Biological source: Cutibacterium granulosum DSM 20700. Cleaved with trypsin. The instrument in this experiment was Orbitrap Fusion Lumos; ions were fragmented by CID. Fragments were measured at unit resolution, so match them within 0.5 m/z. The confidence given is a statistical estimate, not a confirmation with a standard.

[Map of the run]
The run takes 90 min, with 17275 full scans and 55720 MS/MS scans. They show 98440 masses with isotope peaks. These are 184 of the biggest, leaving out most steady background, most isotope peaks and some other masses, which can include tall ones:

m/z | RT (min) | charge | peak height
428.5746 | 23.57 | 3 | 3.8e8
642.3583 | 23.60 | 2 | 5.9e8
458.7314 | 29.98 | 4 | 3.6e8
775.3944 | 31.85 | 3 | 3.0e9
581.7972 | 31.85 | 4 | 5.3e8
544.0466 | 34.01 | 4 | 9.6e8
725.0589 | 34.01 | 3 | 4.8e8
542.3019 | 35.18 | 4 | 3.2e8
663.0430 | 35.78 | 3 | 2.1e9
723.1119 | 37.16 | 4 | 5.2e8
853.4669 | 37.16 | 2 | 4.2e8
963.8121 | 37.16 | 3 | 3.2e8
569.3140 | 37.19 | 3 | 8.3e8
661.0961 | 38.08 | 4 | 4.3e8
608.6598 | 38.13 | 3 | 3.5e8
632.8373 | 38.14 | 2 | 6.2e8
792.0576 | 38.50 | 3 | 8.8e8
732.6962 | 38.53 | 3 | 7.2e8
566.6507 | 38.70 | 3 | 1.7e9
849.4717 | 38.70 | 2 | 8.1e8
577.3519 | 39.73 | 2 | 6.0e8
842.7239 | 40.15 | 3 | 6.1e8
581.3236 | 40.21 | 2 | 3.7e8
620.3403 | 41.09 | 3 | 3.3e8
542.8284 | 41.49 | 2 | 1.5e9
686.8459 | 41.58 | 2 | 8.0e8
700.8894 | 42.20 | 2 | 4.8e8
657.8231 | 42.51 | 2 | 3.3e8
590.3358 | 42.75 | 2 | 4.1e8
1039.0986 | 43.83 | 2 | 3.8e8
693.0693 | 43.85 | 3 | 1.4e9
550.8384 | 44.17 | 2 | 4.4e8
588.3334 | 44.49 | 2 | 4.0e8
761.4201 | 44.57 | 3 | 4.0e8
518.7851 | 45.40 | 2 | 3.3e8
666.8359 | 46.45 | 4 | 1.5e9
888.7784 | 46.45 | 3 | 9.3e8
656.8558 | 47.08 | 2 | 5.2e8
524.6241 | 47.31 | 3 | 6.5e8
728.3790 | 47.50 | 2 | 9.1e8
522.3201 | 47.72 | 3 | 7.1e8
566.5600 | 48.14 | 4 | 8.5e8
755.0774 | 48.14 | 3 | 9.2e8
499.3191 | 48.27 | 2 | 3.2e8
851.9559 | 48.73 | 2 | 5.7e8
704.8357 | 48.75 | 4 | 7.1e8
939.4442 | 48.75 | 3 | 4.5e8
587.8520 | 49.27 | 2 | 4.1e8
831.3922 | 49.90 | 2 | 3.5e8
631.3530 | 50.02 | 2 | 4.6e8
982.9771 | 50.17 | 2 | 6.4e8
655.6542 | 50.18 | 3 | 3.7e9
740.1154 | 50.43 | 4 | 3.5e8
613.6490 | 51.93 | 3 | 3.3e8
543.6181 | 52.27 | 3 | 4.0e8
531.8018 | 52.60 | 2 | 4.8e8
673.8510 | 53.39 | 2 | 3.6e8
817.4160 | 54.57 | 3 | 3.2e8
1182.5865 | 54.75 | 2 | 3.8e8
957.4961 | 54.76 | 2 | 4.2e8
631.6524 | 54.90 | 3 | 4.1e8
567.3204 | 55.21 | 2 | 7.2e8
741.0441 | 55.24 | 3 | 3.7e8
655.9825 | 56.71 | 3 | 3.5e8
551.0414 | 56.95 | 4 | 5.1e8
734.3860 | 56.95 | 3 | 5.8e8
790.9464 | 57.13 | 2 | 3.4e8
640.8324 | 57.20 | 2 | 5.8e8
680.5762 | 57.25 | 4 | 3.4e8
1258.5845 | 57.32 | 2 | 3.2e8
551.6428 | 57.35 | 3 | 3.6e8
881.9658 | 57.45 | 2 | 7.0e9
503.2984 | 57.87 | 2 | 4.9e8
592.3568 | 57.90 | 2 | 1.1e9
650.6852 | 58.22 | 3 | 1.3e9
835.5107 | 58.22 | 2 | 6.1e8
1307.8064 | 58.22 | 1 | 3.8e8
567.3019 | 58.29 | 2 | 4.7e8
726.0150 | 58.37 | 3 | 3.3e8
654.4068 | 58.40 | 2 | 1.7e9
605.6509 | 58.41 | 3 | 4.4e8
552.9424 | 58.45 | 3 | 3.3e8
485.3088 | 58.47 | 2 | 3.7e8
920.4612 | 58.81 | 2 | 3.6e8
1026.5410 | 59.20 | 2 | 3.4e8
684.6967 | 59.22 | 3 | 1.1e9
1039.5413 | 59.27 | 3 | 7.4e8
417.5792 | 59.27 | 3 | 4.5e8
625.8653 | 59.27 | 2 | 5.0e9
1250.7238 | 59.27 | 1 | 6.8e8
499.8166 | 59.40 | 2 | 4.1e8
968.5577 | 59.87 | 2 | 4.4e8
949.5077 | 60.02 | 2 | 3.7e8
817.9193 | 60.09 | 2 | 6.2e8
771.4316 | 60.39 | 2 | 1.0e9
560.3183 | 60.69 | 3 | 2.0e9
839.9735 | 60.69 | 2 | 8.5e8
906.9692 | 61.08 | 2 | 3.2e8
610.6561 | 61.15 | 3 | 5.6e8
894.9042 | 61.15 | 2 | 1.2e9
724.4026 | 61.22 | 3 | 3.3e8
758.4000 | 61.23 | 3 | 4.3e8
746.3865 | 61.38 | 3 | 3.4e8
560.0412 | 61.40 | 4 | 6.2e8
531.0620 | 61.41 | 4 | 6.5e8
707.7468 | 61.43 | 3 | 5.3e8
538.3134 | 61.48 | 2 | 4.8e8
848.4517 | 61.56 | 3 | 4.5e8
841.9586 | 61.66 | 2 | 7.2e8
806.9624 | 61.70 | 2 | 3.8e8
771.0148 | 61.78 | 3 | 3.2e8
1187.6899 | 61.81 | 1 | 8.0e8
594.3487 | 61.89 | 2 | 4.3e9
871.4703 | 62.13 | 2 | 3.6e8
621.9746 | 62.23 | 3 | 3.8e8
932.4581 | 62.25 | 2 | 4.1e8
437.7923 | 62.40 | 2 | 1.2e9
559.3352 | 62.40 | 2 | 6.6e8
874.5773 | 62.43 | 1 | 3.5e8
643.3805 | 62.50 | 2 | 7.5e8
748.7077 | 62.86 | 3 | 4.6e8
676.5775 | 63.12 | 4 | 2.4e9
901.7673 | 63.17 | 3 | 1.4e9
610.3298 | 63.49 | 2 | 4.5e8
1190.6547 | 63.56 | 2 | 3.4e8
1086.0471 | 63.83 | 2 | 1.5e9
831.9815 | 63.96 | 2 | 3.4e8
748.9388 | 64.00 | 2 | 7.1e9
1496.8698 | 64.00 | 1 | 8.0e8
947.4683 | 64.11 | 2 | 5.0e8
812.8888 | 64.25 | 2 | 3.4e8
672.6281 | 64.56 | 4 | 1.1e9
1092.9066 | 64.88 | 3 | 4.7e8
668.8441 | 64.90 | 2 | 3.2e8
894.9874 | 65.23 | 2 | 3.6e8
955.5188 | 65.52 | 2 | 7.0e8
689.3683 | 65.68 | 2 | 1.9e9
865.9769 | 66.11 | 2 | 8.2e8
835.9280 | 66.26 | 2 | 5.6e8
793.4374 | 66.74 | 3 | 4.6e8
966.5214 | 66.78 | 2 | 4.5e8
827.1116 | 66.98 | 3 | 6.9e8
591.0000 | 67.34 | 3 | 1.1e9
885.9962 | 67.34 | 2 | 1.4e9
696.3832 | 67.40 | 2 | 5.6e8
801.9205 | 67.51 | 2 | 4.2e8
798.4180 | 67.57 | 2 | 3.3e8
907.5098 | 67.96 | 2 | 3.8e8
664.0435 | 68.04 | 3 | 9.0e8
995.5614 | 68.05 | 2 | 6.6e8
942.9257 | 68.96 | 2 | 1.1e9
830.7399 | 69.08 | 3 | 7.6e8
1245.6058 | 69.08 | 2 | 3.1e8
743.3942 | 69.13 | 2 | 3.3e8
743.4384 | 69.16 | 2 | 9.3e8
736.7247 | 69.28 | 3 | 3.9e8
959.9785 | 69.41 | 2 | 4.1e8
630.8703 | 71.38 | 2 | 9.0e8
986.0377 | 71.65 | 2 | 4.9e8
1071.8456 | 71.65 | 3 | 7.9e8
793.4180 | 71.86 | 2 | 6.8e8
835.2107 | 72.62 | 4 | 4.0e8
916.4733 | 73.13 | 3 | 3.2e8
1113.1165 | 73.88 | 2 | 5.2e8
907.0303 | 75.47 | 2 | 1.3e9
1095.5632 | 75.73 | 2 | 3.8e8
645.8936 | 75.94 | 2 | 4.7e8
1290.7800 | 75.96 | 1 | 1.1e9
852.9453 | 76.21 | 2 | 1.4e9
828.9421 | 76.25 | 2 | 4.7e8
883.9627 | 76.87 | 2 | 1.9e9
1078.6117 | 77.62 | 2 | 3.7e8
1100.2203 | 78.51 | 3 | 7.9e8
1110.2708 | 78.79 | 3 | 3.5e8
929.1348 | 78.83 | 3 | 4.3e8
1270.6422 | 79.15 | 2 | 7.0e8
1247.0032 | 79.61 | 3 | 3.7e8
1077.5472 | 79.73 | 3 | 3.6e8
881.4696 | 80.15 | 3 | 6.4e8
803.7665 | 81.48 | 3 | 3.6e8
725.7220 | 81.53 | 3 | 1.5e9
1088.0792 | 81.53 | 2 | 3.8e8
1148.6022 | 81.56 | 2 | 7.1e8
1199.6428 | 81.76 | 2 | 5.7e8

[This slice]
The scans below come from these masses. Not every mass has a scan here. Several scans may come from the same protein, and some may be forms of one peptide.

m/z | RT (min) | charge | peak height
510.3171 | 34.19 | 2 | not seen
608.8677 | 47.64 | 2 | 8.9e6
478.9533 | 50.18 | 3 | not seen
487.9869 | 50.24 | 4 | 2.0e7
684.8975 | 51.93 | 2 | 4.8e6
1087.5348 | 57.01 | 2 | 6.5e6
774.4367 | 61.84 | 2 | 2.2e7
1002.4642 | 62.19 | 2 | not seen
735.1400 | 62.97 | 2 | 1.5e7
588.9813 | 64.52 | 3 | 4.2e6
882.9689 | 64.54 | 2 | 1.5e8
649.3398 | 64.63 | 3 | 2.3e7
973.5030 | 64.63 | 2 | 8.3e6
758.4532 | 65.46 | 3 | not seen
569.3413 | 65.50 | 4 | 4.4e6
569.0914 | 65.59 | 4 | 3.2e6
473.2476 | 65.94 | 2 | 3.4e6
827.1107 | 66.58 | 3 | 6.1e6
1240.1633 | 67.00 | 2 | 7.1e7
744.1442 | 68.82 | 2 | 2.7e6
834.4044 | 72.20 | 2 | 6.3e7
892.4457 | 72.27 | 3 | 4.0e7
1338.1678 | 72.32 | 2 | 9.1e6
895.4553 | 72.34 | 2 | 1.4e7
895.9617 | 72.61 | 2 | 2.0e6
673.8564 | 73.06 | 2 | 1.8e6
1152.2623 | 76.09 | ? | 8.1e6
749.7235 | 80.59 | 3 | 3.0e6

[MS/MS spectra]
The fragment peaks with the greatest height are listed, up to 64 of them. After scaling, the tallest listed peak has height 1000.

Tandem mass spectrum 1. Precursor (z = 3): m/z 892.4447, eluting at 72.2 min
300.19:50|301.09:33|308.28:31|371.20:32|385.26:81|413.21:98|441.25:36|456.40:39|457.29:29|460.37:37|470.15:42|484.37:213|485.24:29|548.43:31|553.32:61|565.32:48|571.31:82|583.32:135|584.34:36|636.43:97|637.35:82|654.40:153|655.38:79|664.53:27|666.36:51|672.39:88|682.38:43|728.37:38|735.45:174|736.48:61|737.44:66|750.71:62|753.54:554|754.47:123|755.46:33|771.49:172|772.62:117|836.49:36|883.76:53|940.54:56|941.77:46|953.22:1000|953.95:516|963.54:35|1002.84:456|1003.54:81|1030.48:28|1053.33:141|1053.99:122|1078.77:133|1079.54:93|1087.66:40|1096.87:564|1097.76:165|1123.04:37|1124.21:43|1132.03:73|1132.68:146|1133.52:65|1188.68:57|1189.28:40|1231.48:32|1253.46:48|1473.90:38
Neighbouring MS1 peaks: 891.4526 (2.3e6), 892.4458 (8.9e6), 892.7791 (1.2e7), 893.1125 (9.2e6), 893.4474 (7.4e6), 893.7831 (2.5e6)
Annotated peaks:
y17 2+ 953.22
y18 2+ +V 1002.84
y19 2+ +T 1053.33
y20 2+ +S 1096.87
y21 2+ +A 1132.03
y22 2+ +L 1188.68
b3 +AVE 300.19
b4 +L 413.21
b5 +A 484.37
b6 +S 571.31
b7 +T 672.39
b8 +V 771.49
y20-H2O 2+ 1087.66
b6-H2O 553.32
b7-H2O 654.40
b8-H2O 753.54
a4 385.26
b5 iso1 485.24
b7-H2O iso1 655.38
b8-H2O iso1 754.47
Assignment: AVELASTVPDDVTWVYTAMHGVGTR
Confidence in the match: good, 90%
Source protein: Phosphomannomutase (L860_02200, A0A9X5R1S6)

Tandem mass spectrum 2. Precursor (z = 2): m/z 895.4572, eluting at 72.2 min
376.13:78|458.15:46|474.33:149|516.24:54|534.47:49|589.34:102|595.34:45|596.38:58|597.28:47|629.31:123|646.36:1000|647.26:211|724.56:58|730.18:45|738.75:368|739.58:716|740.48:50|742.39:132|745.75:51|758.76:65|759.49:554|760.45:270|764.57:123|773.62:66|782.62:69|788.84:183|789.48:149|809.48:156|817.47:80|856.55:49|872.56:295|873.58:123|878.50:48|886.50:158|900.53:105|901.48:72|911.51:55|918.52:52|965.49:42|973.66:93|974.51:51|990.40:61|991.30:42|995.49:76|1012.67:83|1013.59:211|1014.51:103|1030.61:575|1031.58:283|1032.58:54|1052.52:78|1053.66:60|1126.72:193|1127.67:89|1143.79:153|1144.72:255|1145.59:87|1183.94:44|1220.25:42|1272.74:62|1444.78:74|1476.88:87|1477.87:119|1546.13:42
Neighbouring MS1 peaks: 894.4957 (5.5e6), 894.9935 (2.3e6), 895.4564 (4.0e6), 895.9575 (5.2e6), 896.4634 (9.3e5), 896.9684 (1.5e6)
Annotated peaks:
y4 474.33
y5 +D 589.34
y6 +G 646.36
y7 +L 759.49
y8 +L 872.56
y9 +T 973.66
y10 +G 1030.61
y11 +L 1143.79
y12 +E 1272.74
y14 +GD 1444.78
y15 2+ +T 773.62
b7 760.45
b8 +G 817.47
b9 +T 918.52
b10 +L 1031.58
b11 +L 1144.72
y10-H2O 1012.67
y15-H2O 2+ 764.57
b7-H2O 742.39
b9-H2O 900.53
a8 789.48
b6-H2O or y6-NH3 629.31
b10-H2O or y10-NH3 1013.59
y11-NH3 or b11-H2O 1126.72
precursor-H2O 2+ 886.50
y8 iso1 873.58
y9 iso1 974.51
b10 iso1 1032.58
b11 iso1 1145.59
Assignment: MLTGDELGTLLGDDALR
Confidence in the match: firm, 99%
Source protein: Phosphomannomutase (L860_02200, A0A9X5R1S6)

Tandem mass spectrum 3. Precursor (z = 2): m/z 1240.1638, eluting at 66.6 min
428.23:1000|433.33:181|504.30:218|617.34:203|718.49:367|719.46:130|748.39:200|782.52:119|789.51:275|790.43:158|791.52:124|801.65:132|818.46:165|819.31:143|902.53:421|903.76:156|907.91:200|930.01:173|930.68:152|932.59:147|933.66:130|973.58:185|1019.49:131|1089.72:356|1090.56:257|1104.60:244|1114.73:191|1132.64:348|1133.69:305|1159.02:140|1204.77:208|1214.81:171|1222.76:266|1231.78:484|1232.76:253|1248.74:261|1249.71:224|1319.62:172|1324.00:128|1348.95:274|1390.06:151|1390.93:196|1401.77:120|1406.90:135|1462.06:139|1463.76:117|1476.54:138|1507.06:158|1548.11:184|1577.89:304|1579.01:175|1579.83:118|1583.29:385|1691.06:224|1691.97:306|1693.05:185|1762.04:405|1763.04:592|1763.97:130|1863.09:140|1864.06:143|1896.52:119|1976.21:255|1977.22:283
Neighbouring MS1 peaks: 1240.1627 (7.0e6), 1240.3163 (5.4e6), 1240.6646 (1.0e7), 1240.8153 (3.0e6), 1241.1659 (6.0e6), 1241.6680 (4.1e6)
Annotated peaks:
y5 433.33
y6 +A 504.30
y7 +L 617.34
y8 +T 718.49
y9 +A 789.51
y10 +L 902.53
y11 +A 973.58
y14 +SST 1248.74
y17 +SIV 1548.11
b4 428.23
b8 818.46
b9 +N 932.59
b10 +S 1019.49
b11 +I 1132.64
b15 1507.06
b16 +A 1577.89
b17 +L 1691.06
b18 +A 1762.04
b19 +T 1863.09
b20 +L 1976.21
b8-NH3 801.65
b11-H2O 1114.73
b12-NH3 1214.81
a11 1104.60
b11 iso1 1133.69
y14 iso1 1249.71
b16 iso1 1579.01
b19 iso1 1864.06
b20 iso1 1977.22
Assignment: RGVDGVYANSIVSSTALATLASAAGK
Confidence in the match: firm, 99%
Source protein: Phosphomannomutase (L860_02200, A0A9X5R1S6)

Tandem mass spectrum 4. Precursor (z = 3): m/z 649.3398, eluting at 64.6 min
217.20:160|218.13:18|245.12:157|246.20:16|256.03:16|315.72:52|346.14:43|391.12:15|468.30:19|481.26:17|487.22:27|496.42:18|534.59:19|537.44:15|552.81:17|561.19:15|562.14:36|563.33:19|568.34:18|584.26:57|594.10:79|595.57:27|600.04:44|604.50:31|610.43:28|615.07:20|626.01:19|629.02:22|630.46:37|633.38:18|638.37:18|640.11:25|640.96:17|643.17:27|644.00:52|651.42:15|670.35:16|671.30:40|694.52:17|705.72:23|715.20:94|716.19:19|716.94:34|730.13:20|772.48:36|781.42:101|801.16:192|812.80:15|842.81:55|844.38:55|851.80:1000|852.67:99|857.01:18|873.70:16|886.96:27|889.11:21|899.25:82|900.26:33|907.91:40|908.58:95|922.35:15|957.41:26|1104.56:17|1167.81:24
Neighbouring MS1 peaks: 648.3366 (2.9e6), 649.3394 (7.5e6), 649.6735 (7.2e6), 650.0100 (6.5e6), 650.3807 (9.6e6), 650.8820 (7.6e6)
Annotated peaks:
y5 630.46
y5 2+ 315.72
y11 2+ 594.10
y13 2+ +EL 715.20
y14 2+ +D 772.48
y15 2+ +G 801.16
y16 2+ +T 851.80
y17 2+ +L 907.91
b2 +ML 245.12
b3 +T 346.14
y17-H2O 2+ 899.25
a2 217.20
Assignment: MLTGDELGTLLGDDALRR
Confidence in the match: good, 90%
Source protein: Phosphomannomutase (L860_02200, A0A9X5R1S6)

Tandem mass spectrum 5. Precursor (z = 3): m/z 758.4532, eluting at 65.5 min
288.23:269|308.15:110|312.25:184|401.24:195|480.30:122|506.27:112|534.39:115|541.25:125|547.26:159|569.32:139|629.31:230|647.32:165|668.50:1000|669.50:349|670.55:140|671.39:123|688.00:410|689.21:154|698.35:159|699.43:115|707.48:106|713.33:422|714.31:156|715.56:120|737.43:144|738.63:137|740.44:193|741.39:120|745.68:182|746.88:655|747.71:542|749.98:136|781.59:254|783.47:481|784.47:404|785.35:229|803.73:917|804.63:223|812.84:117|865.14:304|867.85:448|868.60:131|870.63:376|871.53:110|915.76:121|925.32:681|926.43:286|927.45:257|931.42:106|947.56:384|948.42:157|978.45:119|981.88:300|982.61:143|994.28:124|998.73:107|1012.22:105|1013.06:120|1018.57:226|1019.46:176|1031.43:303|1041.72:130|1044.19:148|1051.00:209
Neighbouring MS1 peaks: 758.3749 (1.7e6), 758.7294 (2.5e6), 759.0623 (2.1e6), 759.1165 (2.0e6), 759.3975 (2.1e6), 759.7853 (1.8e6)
Annotated peaks:
y7 783.47
y12 2+ 698.35
y13 2+ +P 746.88
y15 2+ +KI 867.85
y16 2+ +D 925.32
y17 2+ +I 981.88
y18 2+ +V 1031.43
y18 3+ 688.00
b3 +LVV 312.25
b7 781.59
y6 or b6 668.50
y14 2+ or b14 2+ 803.73
Assignment: LVVIDKIPFPRPDDPLVLAR
Confidence in the match: firm, 99%
Source protein: ATP-dependent helicase (L860_07920, A0A9X5R0I6)

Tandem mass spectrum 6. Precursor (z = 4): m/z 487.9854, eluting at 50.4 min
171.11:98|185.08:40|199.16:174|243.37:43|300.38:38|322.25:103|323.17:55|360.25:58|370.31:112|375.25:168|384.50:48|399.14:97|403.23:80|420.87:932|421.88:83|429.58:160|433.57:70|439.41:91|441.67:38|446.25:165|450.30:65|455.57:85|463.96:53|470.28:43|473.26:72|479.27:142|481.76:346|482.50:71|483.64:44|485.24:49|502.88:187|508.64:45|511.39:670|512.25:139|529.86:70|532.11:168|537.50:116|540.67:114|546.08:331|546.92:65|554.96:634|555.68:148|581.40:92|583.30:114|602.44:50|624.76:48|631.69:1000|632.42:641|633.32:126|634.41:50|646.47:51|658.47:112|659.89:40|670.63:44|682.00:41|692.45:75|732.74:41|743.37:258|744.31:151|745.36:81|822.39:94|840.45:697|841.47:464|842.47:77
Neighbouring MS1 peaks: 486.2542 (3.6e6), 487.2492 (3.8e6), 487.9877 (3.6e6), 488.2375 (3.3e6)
Annotated peaks: no ion series assigned
Assignment: none found

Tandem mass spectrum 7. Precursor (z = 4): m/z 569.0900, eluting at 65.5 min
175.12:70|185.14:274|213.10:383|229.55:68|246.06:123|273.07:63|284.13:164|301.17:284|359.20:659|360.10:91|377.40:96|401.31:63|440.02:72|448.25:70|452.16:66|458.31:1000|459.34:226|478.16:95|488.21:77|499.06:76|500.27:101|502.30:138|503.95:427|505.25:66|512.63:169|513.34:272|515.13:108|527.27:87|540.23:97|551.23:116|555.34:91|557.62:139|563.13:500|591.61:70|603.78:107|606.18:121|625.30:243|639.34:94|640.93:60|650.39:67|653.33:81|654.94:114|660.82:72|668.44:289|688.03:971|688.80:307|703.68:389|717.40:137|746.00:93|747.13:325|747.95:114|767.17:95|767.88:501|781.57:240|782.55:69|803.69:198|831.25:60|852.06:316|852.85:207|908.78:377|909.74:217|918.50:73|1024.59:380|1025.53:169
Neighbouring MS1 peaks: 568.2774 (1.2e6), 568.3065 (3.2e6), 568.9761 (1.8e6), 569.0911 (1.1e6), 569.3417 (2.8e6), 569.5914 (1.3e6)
The same neutral mass as scan 5, at another charge and at about the same time. Shared peaks include scan 5's b7, y13 2+ and y18 3+.
Annotated peaks:
y1 +R 175.12
y2 +A 246.06
y3 +L 359.20
y4 +V 458.31
y11 2+ 625.30
y13 2+ +PF 747.13
y17 3+ 654.94
y18 3+ +V 688.03
b2 +LV 213.10
b5 +VID 540.23
b7 +KI 781.57
b8 2+ +P 440.02
b9 2+ +F 513.34
b13 2+ 746.00
b15 2+ +DP 852.06
b16 2+ +L 908.78
b16 3+ 606.18
a2 185.14
a3 284.13
y6 or b6 668.44
y14 2+ or b14 2+ 803.69
y3 iso1 360.10
y4 iso1 459.34
b7 iso1 782.55
Assignment: LVVIDKIPFPRPDDPLVLAR
Confidence in the match: firm, 99%
Source protein: ATP-dependent helicase (L860_07920, A0A9X5R0I6)

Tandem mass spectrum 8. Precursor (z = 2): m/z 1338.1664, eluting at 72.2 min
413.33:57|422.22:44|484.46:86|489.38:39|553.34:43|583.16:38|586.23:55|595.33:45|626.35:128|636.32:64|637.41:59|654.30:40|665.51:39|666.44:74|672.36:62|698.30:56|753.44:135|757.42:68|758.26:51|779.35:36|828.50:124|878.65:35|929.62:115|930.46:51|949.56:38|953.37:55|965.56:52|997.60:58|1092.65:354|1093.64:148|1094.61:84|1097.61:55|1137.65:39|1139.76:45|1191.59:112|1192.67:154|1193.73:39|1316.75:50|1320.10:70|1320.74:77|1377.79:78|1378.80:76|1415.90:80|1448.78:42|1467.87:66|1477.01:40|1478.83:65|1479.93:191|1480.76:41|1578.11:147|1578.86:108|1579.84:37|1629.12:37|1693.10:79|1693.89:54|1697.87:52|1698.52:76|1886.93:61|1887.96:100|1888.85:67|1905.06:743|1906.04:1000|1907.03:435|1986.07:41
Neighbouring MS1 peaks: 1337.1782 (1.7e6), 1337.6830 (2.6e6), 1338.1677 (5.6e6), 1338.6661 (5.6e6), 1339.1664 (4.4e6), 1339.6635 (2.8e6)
The same neutral mass as scan 1, in a different charge state and at about the same time. Shared peaks include that scan's b4, b5 and b7.
Annotated peaks:
y5 489.38
y6 +H 626.35
y7 +M 757.42
y8 +A 828.50
y9 +T 929.62
y10 +Y 1092.65
y11 +V 1191.59
y12 +W 1377.79
y13 +T 1478.83
y14 +V 1578.11
y17 +PDD 1905.06
b4 413.33
b5 +A 484.46
b7 +ST 672.36
y17-H2O 1886.93
y17-NH3 1887.96
y18-H2O 1986.07
b6-H2O 553.34
b8-H2O 753.44
b10-H2O 965.56
b14-NH3 1467.87
y9 iso1 930.46
y10 iso1 1093.64
y12 iso1 1378.80
y17-NH3 iso1 1888.85
y17 iso1 1906.04
Assignment: AVELASTVPDDVTWVYTAMHGVGTR
Confidence in the match: firm, 99%
Source protein: Phosphomannomutase (L860_02200, A0A9X5R1S6)

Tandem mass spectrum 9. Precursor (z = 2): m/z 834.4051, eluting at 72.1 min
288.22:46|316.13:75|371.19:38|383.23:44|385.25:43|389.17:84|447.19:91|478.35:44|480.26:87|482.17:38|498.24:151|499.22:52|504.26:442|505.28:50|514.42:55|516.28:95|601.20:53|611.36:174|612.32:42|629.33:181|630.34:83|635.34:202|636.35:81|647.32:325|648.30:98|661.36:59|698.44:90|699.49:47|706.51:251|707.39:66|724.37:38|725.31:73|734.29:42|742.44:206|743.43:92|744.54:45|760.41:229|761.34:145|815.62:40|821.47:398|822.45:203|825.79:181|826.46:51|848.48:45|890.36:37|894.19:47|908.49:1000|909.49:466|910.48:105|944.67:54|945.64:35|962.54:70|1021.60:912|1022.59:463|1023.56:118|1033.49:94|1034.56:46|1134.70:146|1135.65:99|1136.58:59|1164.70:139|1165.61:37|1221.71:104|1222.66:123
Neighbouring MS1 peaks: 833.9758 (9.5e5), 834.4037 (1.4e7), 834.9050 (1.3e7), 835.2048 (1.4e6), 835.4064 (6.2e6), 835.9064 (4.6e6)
Annotated peaks:
y3 +TLR 389.17
y4 +D 504.26
y5 +M 635.34
y6 +A 706.51
y7 +D 821.47
y8 +S 908.49
y9 +I 1021.60
y10 +I 1134.70
y11 +S 1221.71
y11 2+ 611.36
b3 +VTD 316.13
b4 +M 447.19
b6 +SI 647.32
b7 +I 760.41
b9 +SD 962.54
b10 +A 1033.49
b11 +M 1164.70
y3-H2O 371.19
y8-H2O 890.36
b5-H2O 516.28
b6-H2O 629.33
b7-H2O 742.44
b9-H2O 944.67
precursor-H2O 2+ 825.79
y4 iso1 505.28
b6-H2O iso1 630.34
y5 iso1 636.35
b6 iso1 648.30
y6 iso1 707.39
b7-H2O iso1 743.43
b7 iso1 761.34
y7 iso1 822.45
y8 iso1 909.49
b9-H2O iso1 945.64
y9 iso1 1022.59
b10 iso1 1034.56
y10 iso1 1135.65
b11 iso1 1165.61
Assignment: VTDMSIISDAMDTLR
Confidence in the match: firm, 99%
Source protein: Phosphomannomutase (L860_02200, A0A9X5R1S6)

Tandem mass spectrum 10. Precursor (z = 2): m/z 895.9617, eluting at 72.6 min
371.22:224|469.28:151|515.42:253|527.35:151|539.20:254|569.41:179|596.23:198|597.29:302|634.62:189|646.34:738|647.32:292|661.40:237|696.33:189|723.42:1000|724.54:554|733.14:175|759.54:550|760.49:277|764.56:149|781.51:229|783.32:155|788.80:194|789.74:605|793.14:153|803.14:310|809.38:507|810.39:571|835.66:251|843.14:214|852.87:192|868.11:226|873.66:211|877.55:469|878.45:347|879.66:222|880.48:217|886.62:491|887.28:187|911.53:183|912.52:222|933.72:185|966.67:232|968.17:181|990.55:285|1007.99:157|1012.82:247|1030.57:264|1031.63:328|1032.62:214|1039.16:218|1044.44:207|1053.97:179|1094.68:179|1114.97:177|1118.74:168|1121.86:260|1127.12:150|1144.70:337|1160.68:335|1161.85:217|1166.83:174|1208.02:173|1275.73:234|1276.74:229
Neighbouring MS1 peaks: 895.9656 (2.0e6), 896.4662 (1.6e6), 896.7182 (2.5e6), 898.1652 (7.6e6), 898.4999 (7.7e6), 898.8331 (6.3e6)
Annotated peaks:
y6 646.34
y7 +L 759.54
y10 +GTL 1030.57
b7 760.49
b10 +GTL 1031.63
b11 +L 1144.70
precursor-H2O 2+ 886.62
b10 iso1 1032.62
Assignment: MLTGDELGTLLGDDALR selected as M+1
Confidence in the match: speculative, 30%
Competing matches: another sequence or form (fair, 70%)
Source protein: Phosphomannomutase (L860_02200, A0A9X5R1S6), if the peptide is right

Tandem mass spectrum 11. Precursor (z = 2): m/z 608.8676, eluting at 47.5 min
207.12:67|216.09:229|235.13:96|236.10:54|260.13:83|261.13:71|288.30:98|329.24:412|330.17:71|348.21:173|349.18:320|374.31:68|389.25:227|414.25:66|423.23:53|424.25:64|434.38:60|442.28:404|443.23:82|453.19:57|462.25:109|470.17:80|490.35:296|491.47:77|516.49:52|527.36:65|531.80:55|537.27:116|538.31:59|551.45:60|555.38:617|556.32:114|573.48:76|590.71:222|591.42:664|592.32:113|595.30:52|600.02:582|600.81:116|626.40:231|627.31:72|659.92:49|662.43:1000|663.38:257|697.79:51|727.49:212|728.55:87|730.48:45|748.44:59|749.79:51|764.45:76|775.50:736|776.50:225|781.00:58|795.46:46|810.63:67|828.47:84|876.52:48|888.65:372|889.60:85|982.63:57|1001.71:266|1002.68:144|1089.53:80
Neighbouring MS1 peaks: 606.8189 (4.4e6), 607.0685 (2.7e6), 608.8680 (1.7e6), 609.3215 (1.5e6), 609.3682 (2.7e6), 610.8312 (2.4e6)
Annotated peaks:
y2 +LR 288.30
y3 +T 389.25
y4 +T 490.35
y5 +T 591.42
y6 +A 662.43
y7 +I 775.50
y8 +L 888.65
y9 +L 1001.71
b2 +SQ 216.09
b3 +L 329.24
b4 +L 442.28
b5 +I 555.38
b6 +A 626.40
b7 +T 727.49
b8 +T 828.47
y5-H2O 573.48
b4-H2O 424.25
b8-H2O 810.63
a4 414.25
a5 527.36
precursor-H2O 2+ 600.02
b4 iso1 443.23
y4 iso1 491.47
b5 iso1 556.32
y5 iso1 592.32
b6 iso1 627.31
y6 iso1 663.38
b7 iso1 728.55
y7 iso1 776.50
y8 iso1 889.60
y9 iso1 1002.68
Assignment: SQLLIATTTLR
Confidence in the match: firm, 99%
Source protein: ATP-dependent helicase (L860_07920, A0A9X5R0I6)

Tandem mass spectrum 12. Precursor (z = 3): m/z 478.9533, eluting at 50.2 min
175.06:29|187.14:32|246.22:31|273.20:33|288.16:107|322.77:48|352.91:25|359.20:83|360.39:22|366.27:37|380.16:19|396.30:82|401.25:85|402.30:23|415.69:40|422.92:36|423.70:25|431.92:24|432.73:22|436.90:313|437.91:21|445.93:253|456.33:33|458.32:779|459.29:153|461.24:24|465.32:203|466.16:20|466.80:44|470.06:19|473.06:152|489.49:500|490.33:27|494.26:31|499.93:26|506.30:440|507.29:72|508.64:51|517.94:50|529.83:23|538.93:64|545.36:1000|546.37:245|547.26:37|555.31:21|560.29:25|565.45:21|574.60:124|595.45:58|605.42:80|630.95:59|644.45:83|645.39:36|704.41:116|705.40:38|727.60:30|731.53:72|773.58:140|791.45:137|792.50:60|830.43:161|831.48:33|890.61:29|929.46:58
Annotated peaks:
y1 +R 175.06
y2 +L 288.16
y3 +L 401.25
y4 +G 458.32
y5 +S 545.36
y5 2+ 273.20
y6 +V 644.45
y6 2+ 322.77
y7 +S 731.53
y7 2+ 366.27
y8 2+ +L 422.92
b2 +SV 187.14
b5 +HVA 494.26
b7 +PL 704.41
b7 2+ 352.91
b8 +S 791.45
b8 2+ 396.30
b9 +V 890.61
b9 2+ 445.93
b10 2+ +S 489.49
b11 2+ +G 517.94
b12 2+ +L 574.60
b13 2+ +L 630.95
b9-H2O 2+ 436.90
precursor-H2O 3+ 473.06
y3 iso1 402.30
y4 iso1 459.29
y5 iso1 546.37
y6 iso1 645.39
b7 iso1 705.40
b8 iso1 792.50
Assignment: SVHVAPLSVSGLLR
Confidence in the match: firm, 99%
Source protein: ATP-dependent helicase (L860_07920, A0A9X5R0I6)

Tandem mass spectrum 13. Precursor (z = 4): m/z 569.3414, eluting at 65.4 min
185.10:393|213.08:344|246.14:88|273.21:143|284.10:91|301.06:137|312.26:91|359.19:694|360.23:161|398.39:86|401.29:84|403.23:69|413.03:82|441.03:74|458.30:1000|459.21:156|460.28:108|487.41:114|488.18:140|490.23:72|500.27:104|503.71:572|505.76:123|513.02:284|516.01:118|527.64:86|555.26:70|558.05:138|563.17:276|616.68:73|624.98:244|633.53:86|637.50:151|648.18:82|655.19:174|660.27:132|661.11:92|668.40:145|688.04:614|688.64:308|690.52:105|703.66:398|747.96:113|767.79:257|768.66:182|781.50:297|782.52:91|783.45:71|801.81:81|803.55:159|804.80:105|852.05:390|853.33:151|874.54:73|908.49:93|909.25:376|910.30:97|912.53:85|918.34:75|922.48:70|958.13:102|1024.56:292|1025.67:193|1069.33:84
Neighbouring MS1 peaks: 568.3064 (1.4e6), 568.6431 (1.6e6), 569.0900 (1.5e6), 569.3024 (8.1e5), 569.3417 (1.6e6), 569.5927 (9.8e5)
Annotated peaks:
y2 +AR 246.14
y3 +L 359.19
y4 +V 458.30
y7 +DPL 783.45
y11 2+ 624.98
y18 3+ 688.04
b2 +LV 213.08
b3 +V 312.26
b7 781.50
b12 2+ 688.64
b15 2+ +DDP 852.05
b16 2+ +L 908.49
b17 2+ +V 958.13
a2 185.10
a3 284.10
y6 or b6 668.40
y14 2+ or b14 2+ 803.55
y3 iso1 360.23
y4 iso1 459.21
b7 iso1 782.52
Assignment: LVVIDKIPFPRPDDPLVLAR selected as M+1
Confidence in the match: firm, 99%
Source protein: ATP-dependent helicase (L860_07920, A0A9X5R0I6)

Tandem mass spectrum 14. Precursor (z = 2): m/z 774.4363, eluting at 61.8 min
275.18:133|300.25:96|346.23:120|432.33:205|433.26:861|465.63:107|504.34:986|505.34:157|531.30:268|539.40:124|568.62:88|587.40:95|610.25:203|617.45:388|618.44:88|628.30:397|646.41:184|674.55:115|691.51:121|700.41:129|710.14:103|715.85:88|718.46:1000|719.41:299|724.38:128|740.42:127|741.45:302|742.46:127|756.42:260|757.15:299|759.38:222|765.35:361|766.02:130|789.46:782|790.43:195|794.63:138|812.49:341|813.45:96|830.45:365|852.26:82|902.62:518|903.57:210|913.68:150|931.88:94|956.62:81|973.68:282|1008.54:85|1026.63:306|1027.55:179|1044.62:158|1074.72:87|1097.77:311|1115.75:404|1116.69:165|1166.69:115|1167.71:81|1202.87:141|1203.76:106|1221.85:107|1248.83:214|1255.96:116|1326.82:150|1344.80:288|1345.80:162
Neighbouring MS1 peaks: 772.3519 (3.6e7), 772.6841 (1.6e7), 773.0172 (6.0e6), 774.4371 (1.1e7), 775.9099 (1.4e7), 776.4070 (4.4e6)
Compared with scan 3, the neutral mass is about 931.45 Da lighter. Shared peaks include that scan's y5, y6, y7, y8, y9, y10, y11 and y14. Shifted by that mass: that scan's b16 to 646.41 (b7 here), b17 to 759.38 (b8 here), b18 to 830.45 (b9 here), b20 to 1044.62 (b11 here).
Annotated peaks:
y3 +AGK 275.18
y4 +A 346.23
y5 +S 433.26
y6 +A 504.34
y7 +L 617.45
y8 +T 718.46
y9 +A 789.46
y10 +L 902.62
y11 +A 973.68
y12 +T 1074.72
y14 +SS 1248.83
y15 2+ +V 674.55
b3 +SIV 300.25
b7 646.41
b8 +L 759.38
b9 +A 830.45
b11 +TL 1044.62
b12 +A 1115.75
b13 +S 1202.87
b15 +AA 1344.80
y8-H2O 700.41
y11-NH3 956.62
b7-H2O 628.30
b8-H2O 741.45
b9-H2O 812.49
b11-H2O 1026.63
b12-H2O 1097.77
b15-H2O 1326.82
precursor-H2O 2+ 765.35
y6 iso1 505.34
y8 iso1 719.41
b8-H2O iso1 742.46
y9 iso1 790.43
b9-H2O iso1 813.45
y10 iso1 903.57
b11-H2O iso1 1027.55
b12 iso1 1116.69
b13 iso1 1203.76
b15 iso1 1345.80
Assignment: SIVSSTALATLASAAGK
Confidence in the match: firm, 99%
Source protein: Phosphomannomutase (L860_02200, A0A9X5R1S6)

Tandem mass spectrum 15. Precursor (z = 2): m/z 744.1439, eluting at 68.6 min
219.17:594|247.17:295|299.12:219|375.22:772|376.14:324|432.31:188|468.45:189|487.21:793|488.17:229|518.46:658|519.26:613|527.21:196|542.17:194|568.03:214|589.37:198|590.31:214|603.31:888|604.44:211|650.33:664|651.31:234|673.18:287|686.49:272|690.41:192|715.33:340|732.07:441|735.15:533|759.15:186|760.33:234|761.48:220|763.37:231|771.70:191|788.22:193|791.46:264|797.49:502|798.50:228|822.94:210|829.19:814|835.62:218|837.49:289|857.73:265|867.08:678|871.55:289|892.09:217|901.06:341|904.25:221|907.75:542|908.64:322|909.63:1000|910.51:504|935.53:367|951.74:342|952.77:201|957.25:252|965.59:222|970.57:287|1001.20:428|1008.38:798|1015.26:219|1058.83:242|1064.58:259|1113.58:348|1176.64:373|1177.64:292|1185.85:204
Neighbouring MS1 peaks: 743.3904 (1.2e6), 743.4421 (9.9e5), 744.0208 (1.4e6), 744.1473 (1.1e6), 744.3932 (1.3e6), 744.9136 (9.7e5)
Annotated peaks: no ion series assigned
Assignment: unassigned

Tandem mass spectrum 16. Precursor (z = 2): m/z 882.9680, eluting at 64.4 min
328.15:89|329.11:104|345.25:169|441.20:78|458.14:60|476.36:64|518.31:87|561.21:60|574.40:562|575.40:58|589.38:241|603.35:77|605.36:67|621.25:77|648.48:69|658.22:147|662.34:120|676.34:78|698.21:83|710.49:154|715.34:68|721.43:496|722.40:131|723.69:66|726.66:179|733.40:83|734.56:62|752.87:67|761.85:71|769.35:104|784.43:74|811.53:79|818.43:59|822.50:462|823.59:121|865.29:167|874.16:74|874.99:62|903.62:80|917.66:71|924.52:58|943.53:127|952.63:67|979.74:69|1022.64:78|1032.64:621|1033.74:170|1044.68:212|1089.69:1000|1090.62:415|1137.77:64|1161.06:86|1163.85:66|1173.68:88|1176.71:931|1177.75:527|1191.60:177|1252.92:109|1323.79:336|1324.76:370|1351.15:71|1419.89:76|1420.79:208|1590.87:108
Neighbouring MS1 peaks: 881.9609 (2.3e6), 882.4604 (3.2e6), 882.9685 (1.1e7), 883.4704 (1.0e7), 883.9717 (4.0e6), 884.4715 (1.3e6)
Annotated peaks:
y3 +GLR 345.25
y6 +GTA 574.40
y7 +F 721.43
y8 +T 822.50
y10 +PL 1032.64
y11 +G 1089.69
y12 +S 1176.71
y13 +F 1323.79
y13 2+ 662.34
y14 2+ +Q 726.66
b5 589.38
b6 +S 676.34
b7 +G 733.40
b9 +PL 943.53
b10 +T 1044.68
b11 +F 1191.60
b14 +GTA 1420.79
b16 +GL 1590.87
y9-H2O 917.66
b7-H2O 715.34
b11-H2O 1173.68
a6 648.48
precursor-H2O 2+ 874.16
y6 iso1 575.40
y7 iso1 722.40
y8 iso1 823.59
y10 iso1 1033.74
y11 iso1 1090.62
y12 iso1 1177.75
Assignment: IEAQFSGPLTFGTAGLR
Confidence in the match: firm, 99%
Source protein: Phosphomannomutase (L860_02200, A0A9X5R1S6)

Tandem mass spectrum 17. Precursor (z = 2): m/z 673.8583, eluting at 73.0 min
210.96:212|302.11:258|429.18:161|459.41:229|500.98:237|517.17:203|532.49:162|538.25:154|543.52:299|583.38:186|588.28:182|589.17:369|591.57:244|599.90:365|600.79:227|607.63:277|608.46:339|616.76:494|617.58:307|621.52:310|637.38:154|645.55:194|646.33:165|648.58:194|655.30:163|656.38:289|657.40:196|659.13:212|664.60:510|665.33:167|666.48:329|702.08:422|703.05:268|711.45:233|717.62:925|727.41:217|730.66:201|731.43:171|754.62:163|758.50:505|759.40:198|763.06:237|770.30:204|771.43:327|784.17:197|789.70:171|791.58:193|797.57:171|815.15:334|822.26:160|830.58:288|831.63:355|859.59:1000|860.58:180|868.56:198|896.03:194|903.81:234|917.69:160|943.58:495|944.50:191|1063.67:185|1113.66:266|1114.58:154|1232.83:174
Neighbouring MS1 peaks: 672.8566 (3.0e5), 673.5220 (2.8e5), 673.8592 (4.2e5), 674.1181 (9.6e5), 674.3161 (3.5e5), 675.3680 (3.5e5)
Annotated peaks:
y5 517.17
y6 +A 588.28
b8 830.58
b9 +L 943.58
b10 2+ +G 500.98
b11 +L 1113.66
b12 2+ +Q 621.52
b5-H2O 583.38
precursor-H2O 2+ 664.60
b9 iso1 944.50
b11 iso1 1114.58
Assignment: LRAEMSAALGLQS
Confidence in the match: fair, 65%
Competing matches: another sequence or form (speculative, 35%)
Source protein: Phosphomannomutase (L860_02200, A0A9X5R1S6), if the peptide is right

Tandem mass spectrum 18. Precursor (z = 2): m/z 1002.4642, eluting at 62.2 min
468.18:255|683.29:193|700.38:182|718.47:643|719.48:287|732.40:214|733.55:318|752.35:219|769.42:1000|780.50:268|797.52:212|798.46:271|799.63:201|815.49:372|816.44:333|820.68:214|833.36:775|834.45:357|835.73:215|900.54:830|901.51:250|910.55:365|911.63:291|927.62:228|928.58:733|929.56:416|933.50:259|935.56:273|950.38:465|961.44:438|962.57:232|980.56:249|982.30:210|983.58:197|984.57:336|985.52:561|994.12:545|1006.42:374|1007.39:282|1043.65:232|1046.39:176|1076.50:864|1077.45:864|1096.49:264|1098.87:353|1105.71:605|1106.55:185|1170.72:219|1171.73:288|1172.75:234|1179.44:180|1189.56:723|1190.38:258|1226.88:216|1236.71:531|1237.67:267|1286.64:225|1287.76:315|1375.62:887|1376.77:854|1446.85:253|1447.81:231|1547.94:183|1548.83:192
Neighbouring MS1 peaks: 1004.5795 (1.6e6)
Annotated peaks:
y6 718.47
y7 +D 833.36
y8 +Q 961.44
y9 +D 1076.50
y10 +I 1189.56
y11 +W 1375.62
b7 815.49
b8 +I 928.58
b9 +D 1043.65
b10 +Q 1171.73
b11 +D 1286.64
y6-H2O 700.38
b7-H2O 797.52
b8-H2O 910.55
y6 iso1 719.48
y7 iso1 834.45
b8 iso1 929.56
y8 iso1 962.57
b10 iso1 1172.75
y10 iso1 1190.38
y11 iso1 1376.77
Assignment: IDEVTAWIDQDPDETTR
Confidence in the match: firm, 99%
Source protein: Phosphomannomutase (L860_02200, A0A9X5R1S6)

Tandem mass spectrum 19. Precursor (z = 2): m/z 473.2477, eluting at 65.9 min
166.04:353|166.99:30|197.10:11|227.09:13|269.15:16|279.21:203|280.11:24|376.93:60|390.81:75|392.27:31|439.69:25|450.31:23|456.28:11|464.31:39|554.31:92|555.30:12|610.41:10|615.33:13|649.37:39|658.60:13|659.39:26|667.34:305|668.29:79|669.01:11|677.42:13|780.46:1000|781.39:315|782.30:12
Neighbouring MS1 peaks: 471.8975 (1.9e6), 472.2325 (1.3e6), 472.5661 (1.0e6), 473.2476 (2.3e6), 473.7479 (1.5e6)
Annotated peaks: no ion series assigned
Assignment: unassigned

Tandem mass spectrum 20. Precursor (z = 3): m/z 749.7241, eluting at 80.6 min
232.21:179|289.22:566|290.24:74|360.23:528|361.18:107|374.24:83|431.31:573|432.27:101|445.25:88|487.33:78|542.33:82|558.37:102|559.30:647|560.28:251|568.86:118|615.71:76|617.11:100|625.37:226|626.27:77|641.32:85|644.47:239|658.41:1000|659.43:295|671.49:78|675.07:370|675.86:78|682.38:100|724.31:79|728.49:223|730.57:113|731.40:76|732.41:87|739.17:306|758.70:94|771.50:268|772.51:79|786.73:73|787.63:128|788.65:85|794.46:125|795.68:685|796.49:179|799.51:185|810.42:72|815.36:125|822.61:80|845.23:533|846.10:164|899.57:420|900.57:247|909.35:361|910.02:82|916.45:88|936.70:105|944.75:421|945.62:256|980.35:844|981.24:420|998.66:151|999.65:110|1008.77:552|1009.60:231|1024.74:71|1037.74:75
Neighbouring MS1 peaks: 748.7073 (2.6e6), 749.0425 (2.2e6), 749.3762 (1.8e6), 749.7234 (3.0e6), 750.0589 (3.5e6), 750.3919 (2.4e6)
Annotated peaks:
y2 +GR 232.21
y3 +G 289.22
y4 +A 360.23
y5 +A 431.31
y6 +Q 559.30
y7 +V 658.41
y8 +L 771.50
y9 +Q 899.57
y10 +V 998.66
b10 2+ 568.86
b12 2+ +LV 675.07
b13 2+ +Q 739.17
b14 2+ +L 795.68
b15 2+ +V 845.23
b16 2+ +Q 909.35
b17 2+ +A 944.75
b18 2+ +A 980.35
b19 2+ +G 1008.77
y6-NH3 542.33
b11 2+ or y18 3+ 625.37
y4 iso1 361.18
y5 iso1 432.27
y6 iso1 560.28
y7 iso1 659.43
y8 iso1 772.51
y9 iso1 900.57
y10 iso1 999.65
Assignment: DQMPHEVLDALVQLVQAAGGR
Confidence in the match: firm, 99%
Source protein: ATP-dependent helicase (L860_07920, A0A9X5R0I6)

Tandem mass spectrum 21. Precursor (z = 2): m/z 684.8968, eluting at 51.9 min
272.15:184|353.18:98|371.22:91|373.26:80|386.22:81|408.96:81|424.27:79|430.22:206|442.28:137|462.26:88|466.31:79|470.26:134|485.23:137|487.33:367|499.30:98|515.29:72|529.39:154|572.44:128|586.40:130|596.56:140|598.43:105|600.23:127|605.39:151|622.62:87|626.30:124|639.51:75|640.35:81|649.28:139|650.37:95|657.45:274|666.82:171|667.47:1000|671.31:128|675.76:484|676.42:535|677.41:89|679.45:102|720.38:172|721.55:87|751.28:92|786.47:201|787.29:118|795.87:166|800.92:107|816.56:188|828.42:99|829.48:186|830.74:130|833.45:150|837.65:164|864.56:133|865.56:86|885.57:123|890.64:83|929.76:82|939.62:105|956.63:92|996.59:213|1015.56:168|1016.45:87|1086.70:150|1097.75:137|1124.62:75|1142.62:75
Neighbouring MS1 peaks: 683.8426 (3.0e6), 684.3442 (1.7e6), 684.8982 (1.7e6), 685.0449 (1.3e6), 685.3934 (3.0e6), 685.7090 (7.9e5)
Annotated peaks:
y2 +PR 272.15
y3 +T 373.26
y4 +G 430.22
y5 +G 487.33
y7 +AI 671.31
y8 +D 786.47
y9 +V 885.57
y10 +A 956.63
y12 +SV 1142.62
b10 939.62
b11 +G 996.59
b12 +T 1097.75
y12-H2O 1124.62
b5-H2O 466.31
b9-H2O 864.56
precursor-H2O 2+ 675.76
y8 iso1 787.29
b9-H2O iso1 865.56
Assignment: ILSVAVDAIGGTPR
Confidence in the match: firm, 99%
Source protein: ATP-dependent helicase (L860_07920, A0A9X5R0I6)

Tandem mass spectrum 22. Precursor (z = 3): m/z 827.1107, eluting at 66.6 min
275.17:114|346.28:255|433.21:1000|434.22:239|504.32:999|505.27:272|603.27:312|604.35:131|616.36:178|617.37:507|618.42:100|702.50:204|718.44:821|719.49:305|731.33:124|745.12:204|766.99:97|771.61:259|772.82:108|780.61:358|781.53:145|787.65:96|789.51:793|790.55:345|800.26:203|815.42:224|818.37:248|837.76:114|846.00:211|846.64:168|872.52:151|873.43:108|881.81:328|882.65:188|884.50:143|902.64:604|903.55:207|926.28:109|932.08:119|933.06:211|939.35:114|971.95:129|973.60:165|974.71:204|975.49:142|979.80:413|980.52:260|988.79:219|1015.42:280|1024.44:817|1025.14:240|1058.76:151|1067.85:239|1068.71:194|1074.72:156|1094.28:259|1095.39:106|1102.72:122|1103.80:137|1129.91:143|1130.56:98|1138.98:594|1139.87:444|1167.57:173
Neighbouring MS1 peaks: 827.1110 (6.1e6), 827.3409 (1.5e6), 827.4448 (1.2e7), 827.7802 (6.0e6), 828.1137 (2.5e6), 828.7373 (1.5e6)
The same neutral mass as scan 3, at another charge and at about the same time. Shared peaks include scan 3's b8, y5, y6, y7, y8, y9, y10 and y11.
Annotated peaks:
y3 +AGK 275.17
y4 +A 346.28
y5 +S 433.21
y6 +A 504.32
y7 +L 617.37
y8 +T 718.44
y9 +A 789.51
y10 +L 902.64
y11 +A 973.60
y12 +T 1074.72
b8 818.37
b17 2+ 846.00
b18 2+ +A 881.81
b19 2+ +T 932.08
b20 2+ +L 988.79
b21 2+ +A 1024.44
b22 2+ +S 1067.85
b24 2+ +AA 1138.98
b16-H2O 2+ 780.61
b18-H2O 2+ 872.52
b22-H2O 2+ 1058.76
b23-H2O 2+ 1094.28
y5 iso1 434.22
y6 iso1 505.27
y7 iso1 618.42
y8 iso1 719.49
y9 iso1 790.55
y10 iso1 903.55
Assignment: RGVDGVYANSIVSSTALATLASAAGK
Confidence in the match: firm, 99%
Source protein: Phosphomannomutase (L860_02200, A0A9X5R1S6)

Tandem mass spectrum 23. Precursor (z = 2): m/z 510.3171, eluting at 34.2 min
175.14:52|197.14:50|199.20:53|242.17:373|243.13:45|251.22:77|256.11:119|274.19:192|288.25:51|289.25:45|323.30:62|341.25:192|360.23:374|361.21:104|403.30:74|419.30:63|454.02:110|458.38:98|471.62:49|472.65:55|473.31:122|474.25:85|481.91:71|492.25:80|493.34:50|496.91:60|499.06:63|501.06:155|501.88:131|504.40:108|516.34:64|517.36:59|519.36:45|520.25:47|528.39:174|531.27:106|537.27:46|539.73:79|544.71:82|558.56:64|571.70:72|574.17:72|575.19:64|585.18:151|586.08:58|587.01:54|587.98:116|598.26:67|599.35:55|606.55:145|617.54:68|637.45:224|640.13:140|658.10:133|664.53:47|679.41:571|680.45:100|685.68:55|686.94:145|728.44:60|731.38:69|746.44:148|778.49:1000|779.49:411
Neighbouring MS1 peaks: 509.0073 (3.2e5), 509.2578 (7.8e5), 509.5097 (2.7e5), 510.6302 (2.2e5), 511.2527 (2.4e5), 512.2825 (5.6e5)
Annotated peaks:
y1 +R 175.14
y2 +V 274.19
y3 +E 403.30
y4 +L 516.34
y5 +Y 679.41
y6 +V 778.49
y7 2+ +K 454.02
b2 +LK 242.17
b3 +V 341.25
b4 +Y 504.40
b5 +L 617.54
b6 +E 746.44
y2-H2O 256.11
b3-H2O 323.30
b6-H2O 728.44
y5 iso1 680.45
y6 iso1 779.49
Assignment: LKVYLEVR
Confidence in the match: firm, 99%
Source protein: Phosphomannomutase (L860_02200, A0A9X5R1S6)

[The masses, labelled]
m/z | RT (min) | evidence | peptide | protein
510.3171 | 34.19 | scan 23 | LKVYLEVR | Phosphomannomutase (A0A9X5R1S6)
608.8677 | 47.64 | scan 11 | SQLLIATTTLR | ATP-dependent helicase (A0A9X5R0I6)
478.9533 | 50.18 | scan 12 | SVHVAPLSVSGLLR | ATP-dependent helicase (A0A9X5R0I6)
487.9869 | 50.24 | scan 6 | unknown | -
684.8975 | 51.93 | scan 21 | ILSVAVDAIGGTPR | ATP-dependent helicase (A0A9X5R0I6)
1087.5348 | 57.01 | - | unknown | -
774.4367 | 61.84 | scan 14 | SIVSSTALATLASAAGK | Phosphomannomutase (A0A9X5R1S6)
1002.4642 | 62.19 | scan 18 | IDEVTAWIDQDPDETTR | Phosphomannomutase (A0A9X5R1S6)
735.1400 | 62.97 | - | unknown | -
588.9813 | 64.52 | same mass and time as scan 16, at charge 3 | IEAQFSGPLTFGTAGLR | Phosphomannomutase (A0A9X5R1S6)
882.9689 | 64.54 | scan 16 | IEAQFSGPLTFGTAGLR | Phosphomannomutase (A0A9X5R1S6)
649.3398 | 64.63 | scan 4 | MLTGDELGTLLGDDALRR | Phosphomannomutase (A0A9X5R1S6)
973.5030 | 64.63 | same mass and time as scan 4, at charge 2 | MLTGDELGTLLGDDALRR | Phosphomannomutase (A0A9X5R1S6)
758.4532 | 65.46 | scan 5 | LVVIDKIPFPRPDDPLVLAR | ATP-dependent helicase (A0A9X5R0I6)
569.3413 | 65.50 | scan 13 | LVVIDKIPFPRPDDPLVLAR selected as M+1 | ATP-dependent helicase (A0A9X5R0I6)
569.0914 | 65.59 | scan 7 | LVVIDKIPFPRPDDPLVLAR | ATP-dependent helicase (A0A9X5R0I6)
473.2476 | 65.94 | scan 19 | unknown | -
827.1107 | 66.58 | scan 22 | RGVDGVYANSIVSSTALATLASAAGK | Phosphomannomutase (A0A9X5R1S6)
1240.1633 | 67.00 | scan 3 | RGVDGVYANSIVSSTALATLASAAGK | Phosphomannomutase (A0A9X5R1S6)
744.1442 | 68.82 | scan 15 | unknown | -
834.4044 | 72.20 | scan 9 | VTDMSIISDAMDTLR | Phosphomannomutase (A0A9X5R1S6)
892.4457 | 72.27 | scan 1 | AVELASTVPDDVTWVYTAMHGVGTR | Phosphomannomutase (A0A9X5R1S6)
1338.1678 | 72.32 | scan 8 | AVELASTVPDDVTWVYTAMHGVGTR | Phosphomannomutase (A0A9X5R1S6)
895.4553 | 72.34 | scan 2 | MLTGDELGTLLGDDALR | Phosphomannomutase (A0A9X5R1S6)
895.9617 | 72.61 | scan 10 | MLTGDELGTLLGDDALR selected as M+1 (only a guess) | Phosphomannomutase (A0A9X5R1S6), if the peptide is right
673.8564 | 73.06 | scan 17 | LRAEMSAALGLQS (uncertain) | Phosphomannomutase (A0A9X5R1S6), if the peptide is right
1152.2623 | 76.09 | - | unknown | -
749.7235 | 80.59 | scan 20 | DQMPHEVLDALVQLVQAAGGR | ATP-dependent helicase (A0A9X5R0I6)

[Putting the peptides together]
- Scans 1, 2, 3, 4, 8, 9, 14, 16, 18, 22 and 23: 9 peptides of Phosphomannomutase (L860_02200, A0A9X5R1S6). These scans cover residues 9-25, 46-62, 219-243, 321-363, 447-461 and 513-520 of its 553 residues. Scans 10 and 17 may belong here too.
- Scans 5, 7, 11, 12, 13, 20 and 21: 5 peptides of ATP-dependent helicase (L860_07920, A0A9X5R0I6). These scans cover residues 10-23, 319-329, 389-402, 482-502 and 571-590 of its 672 residues.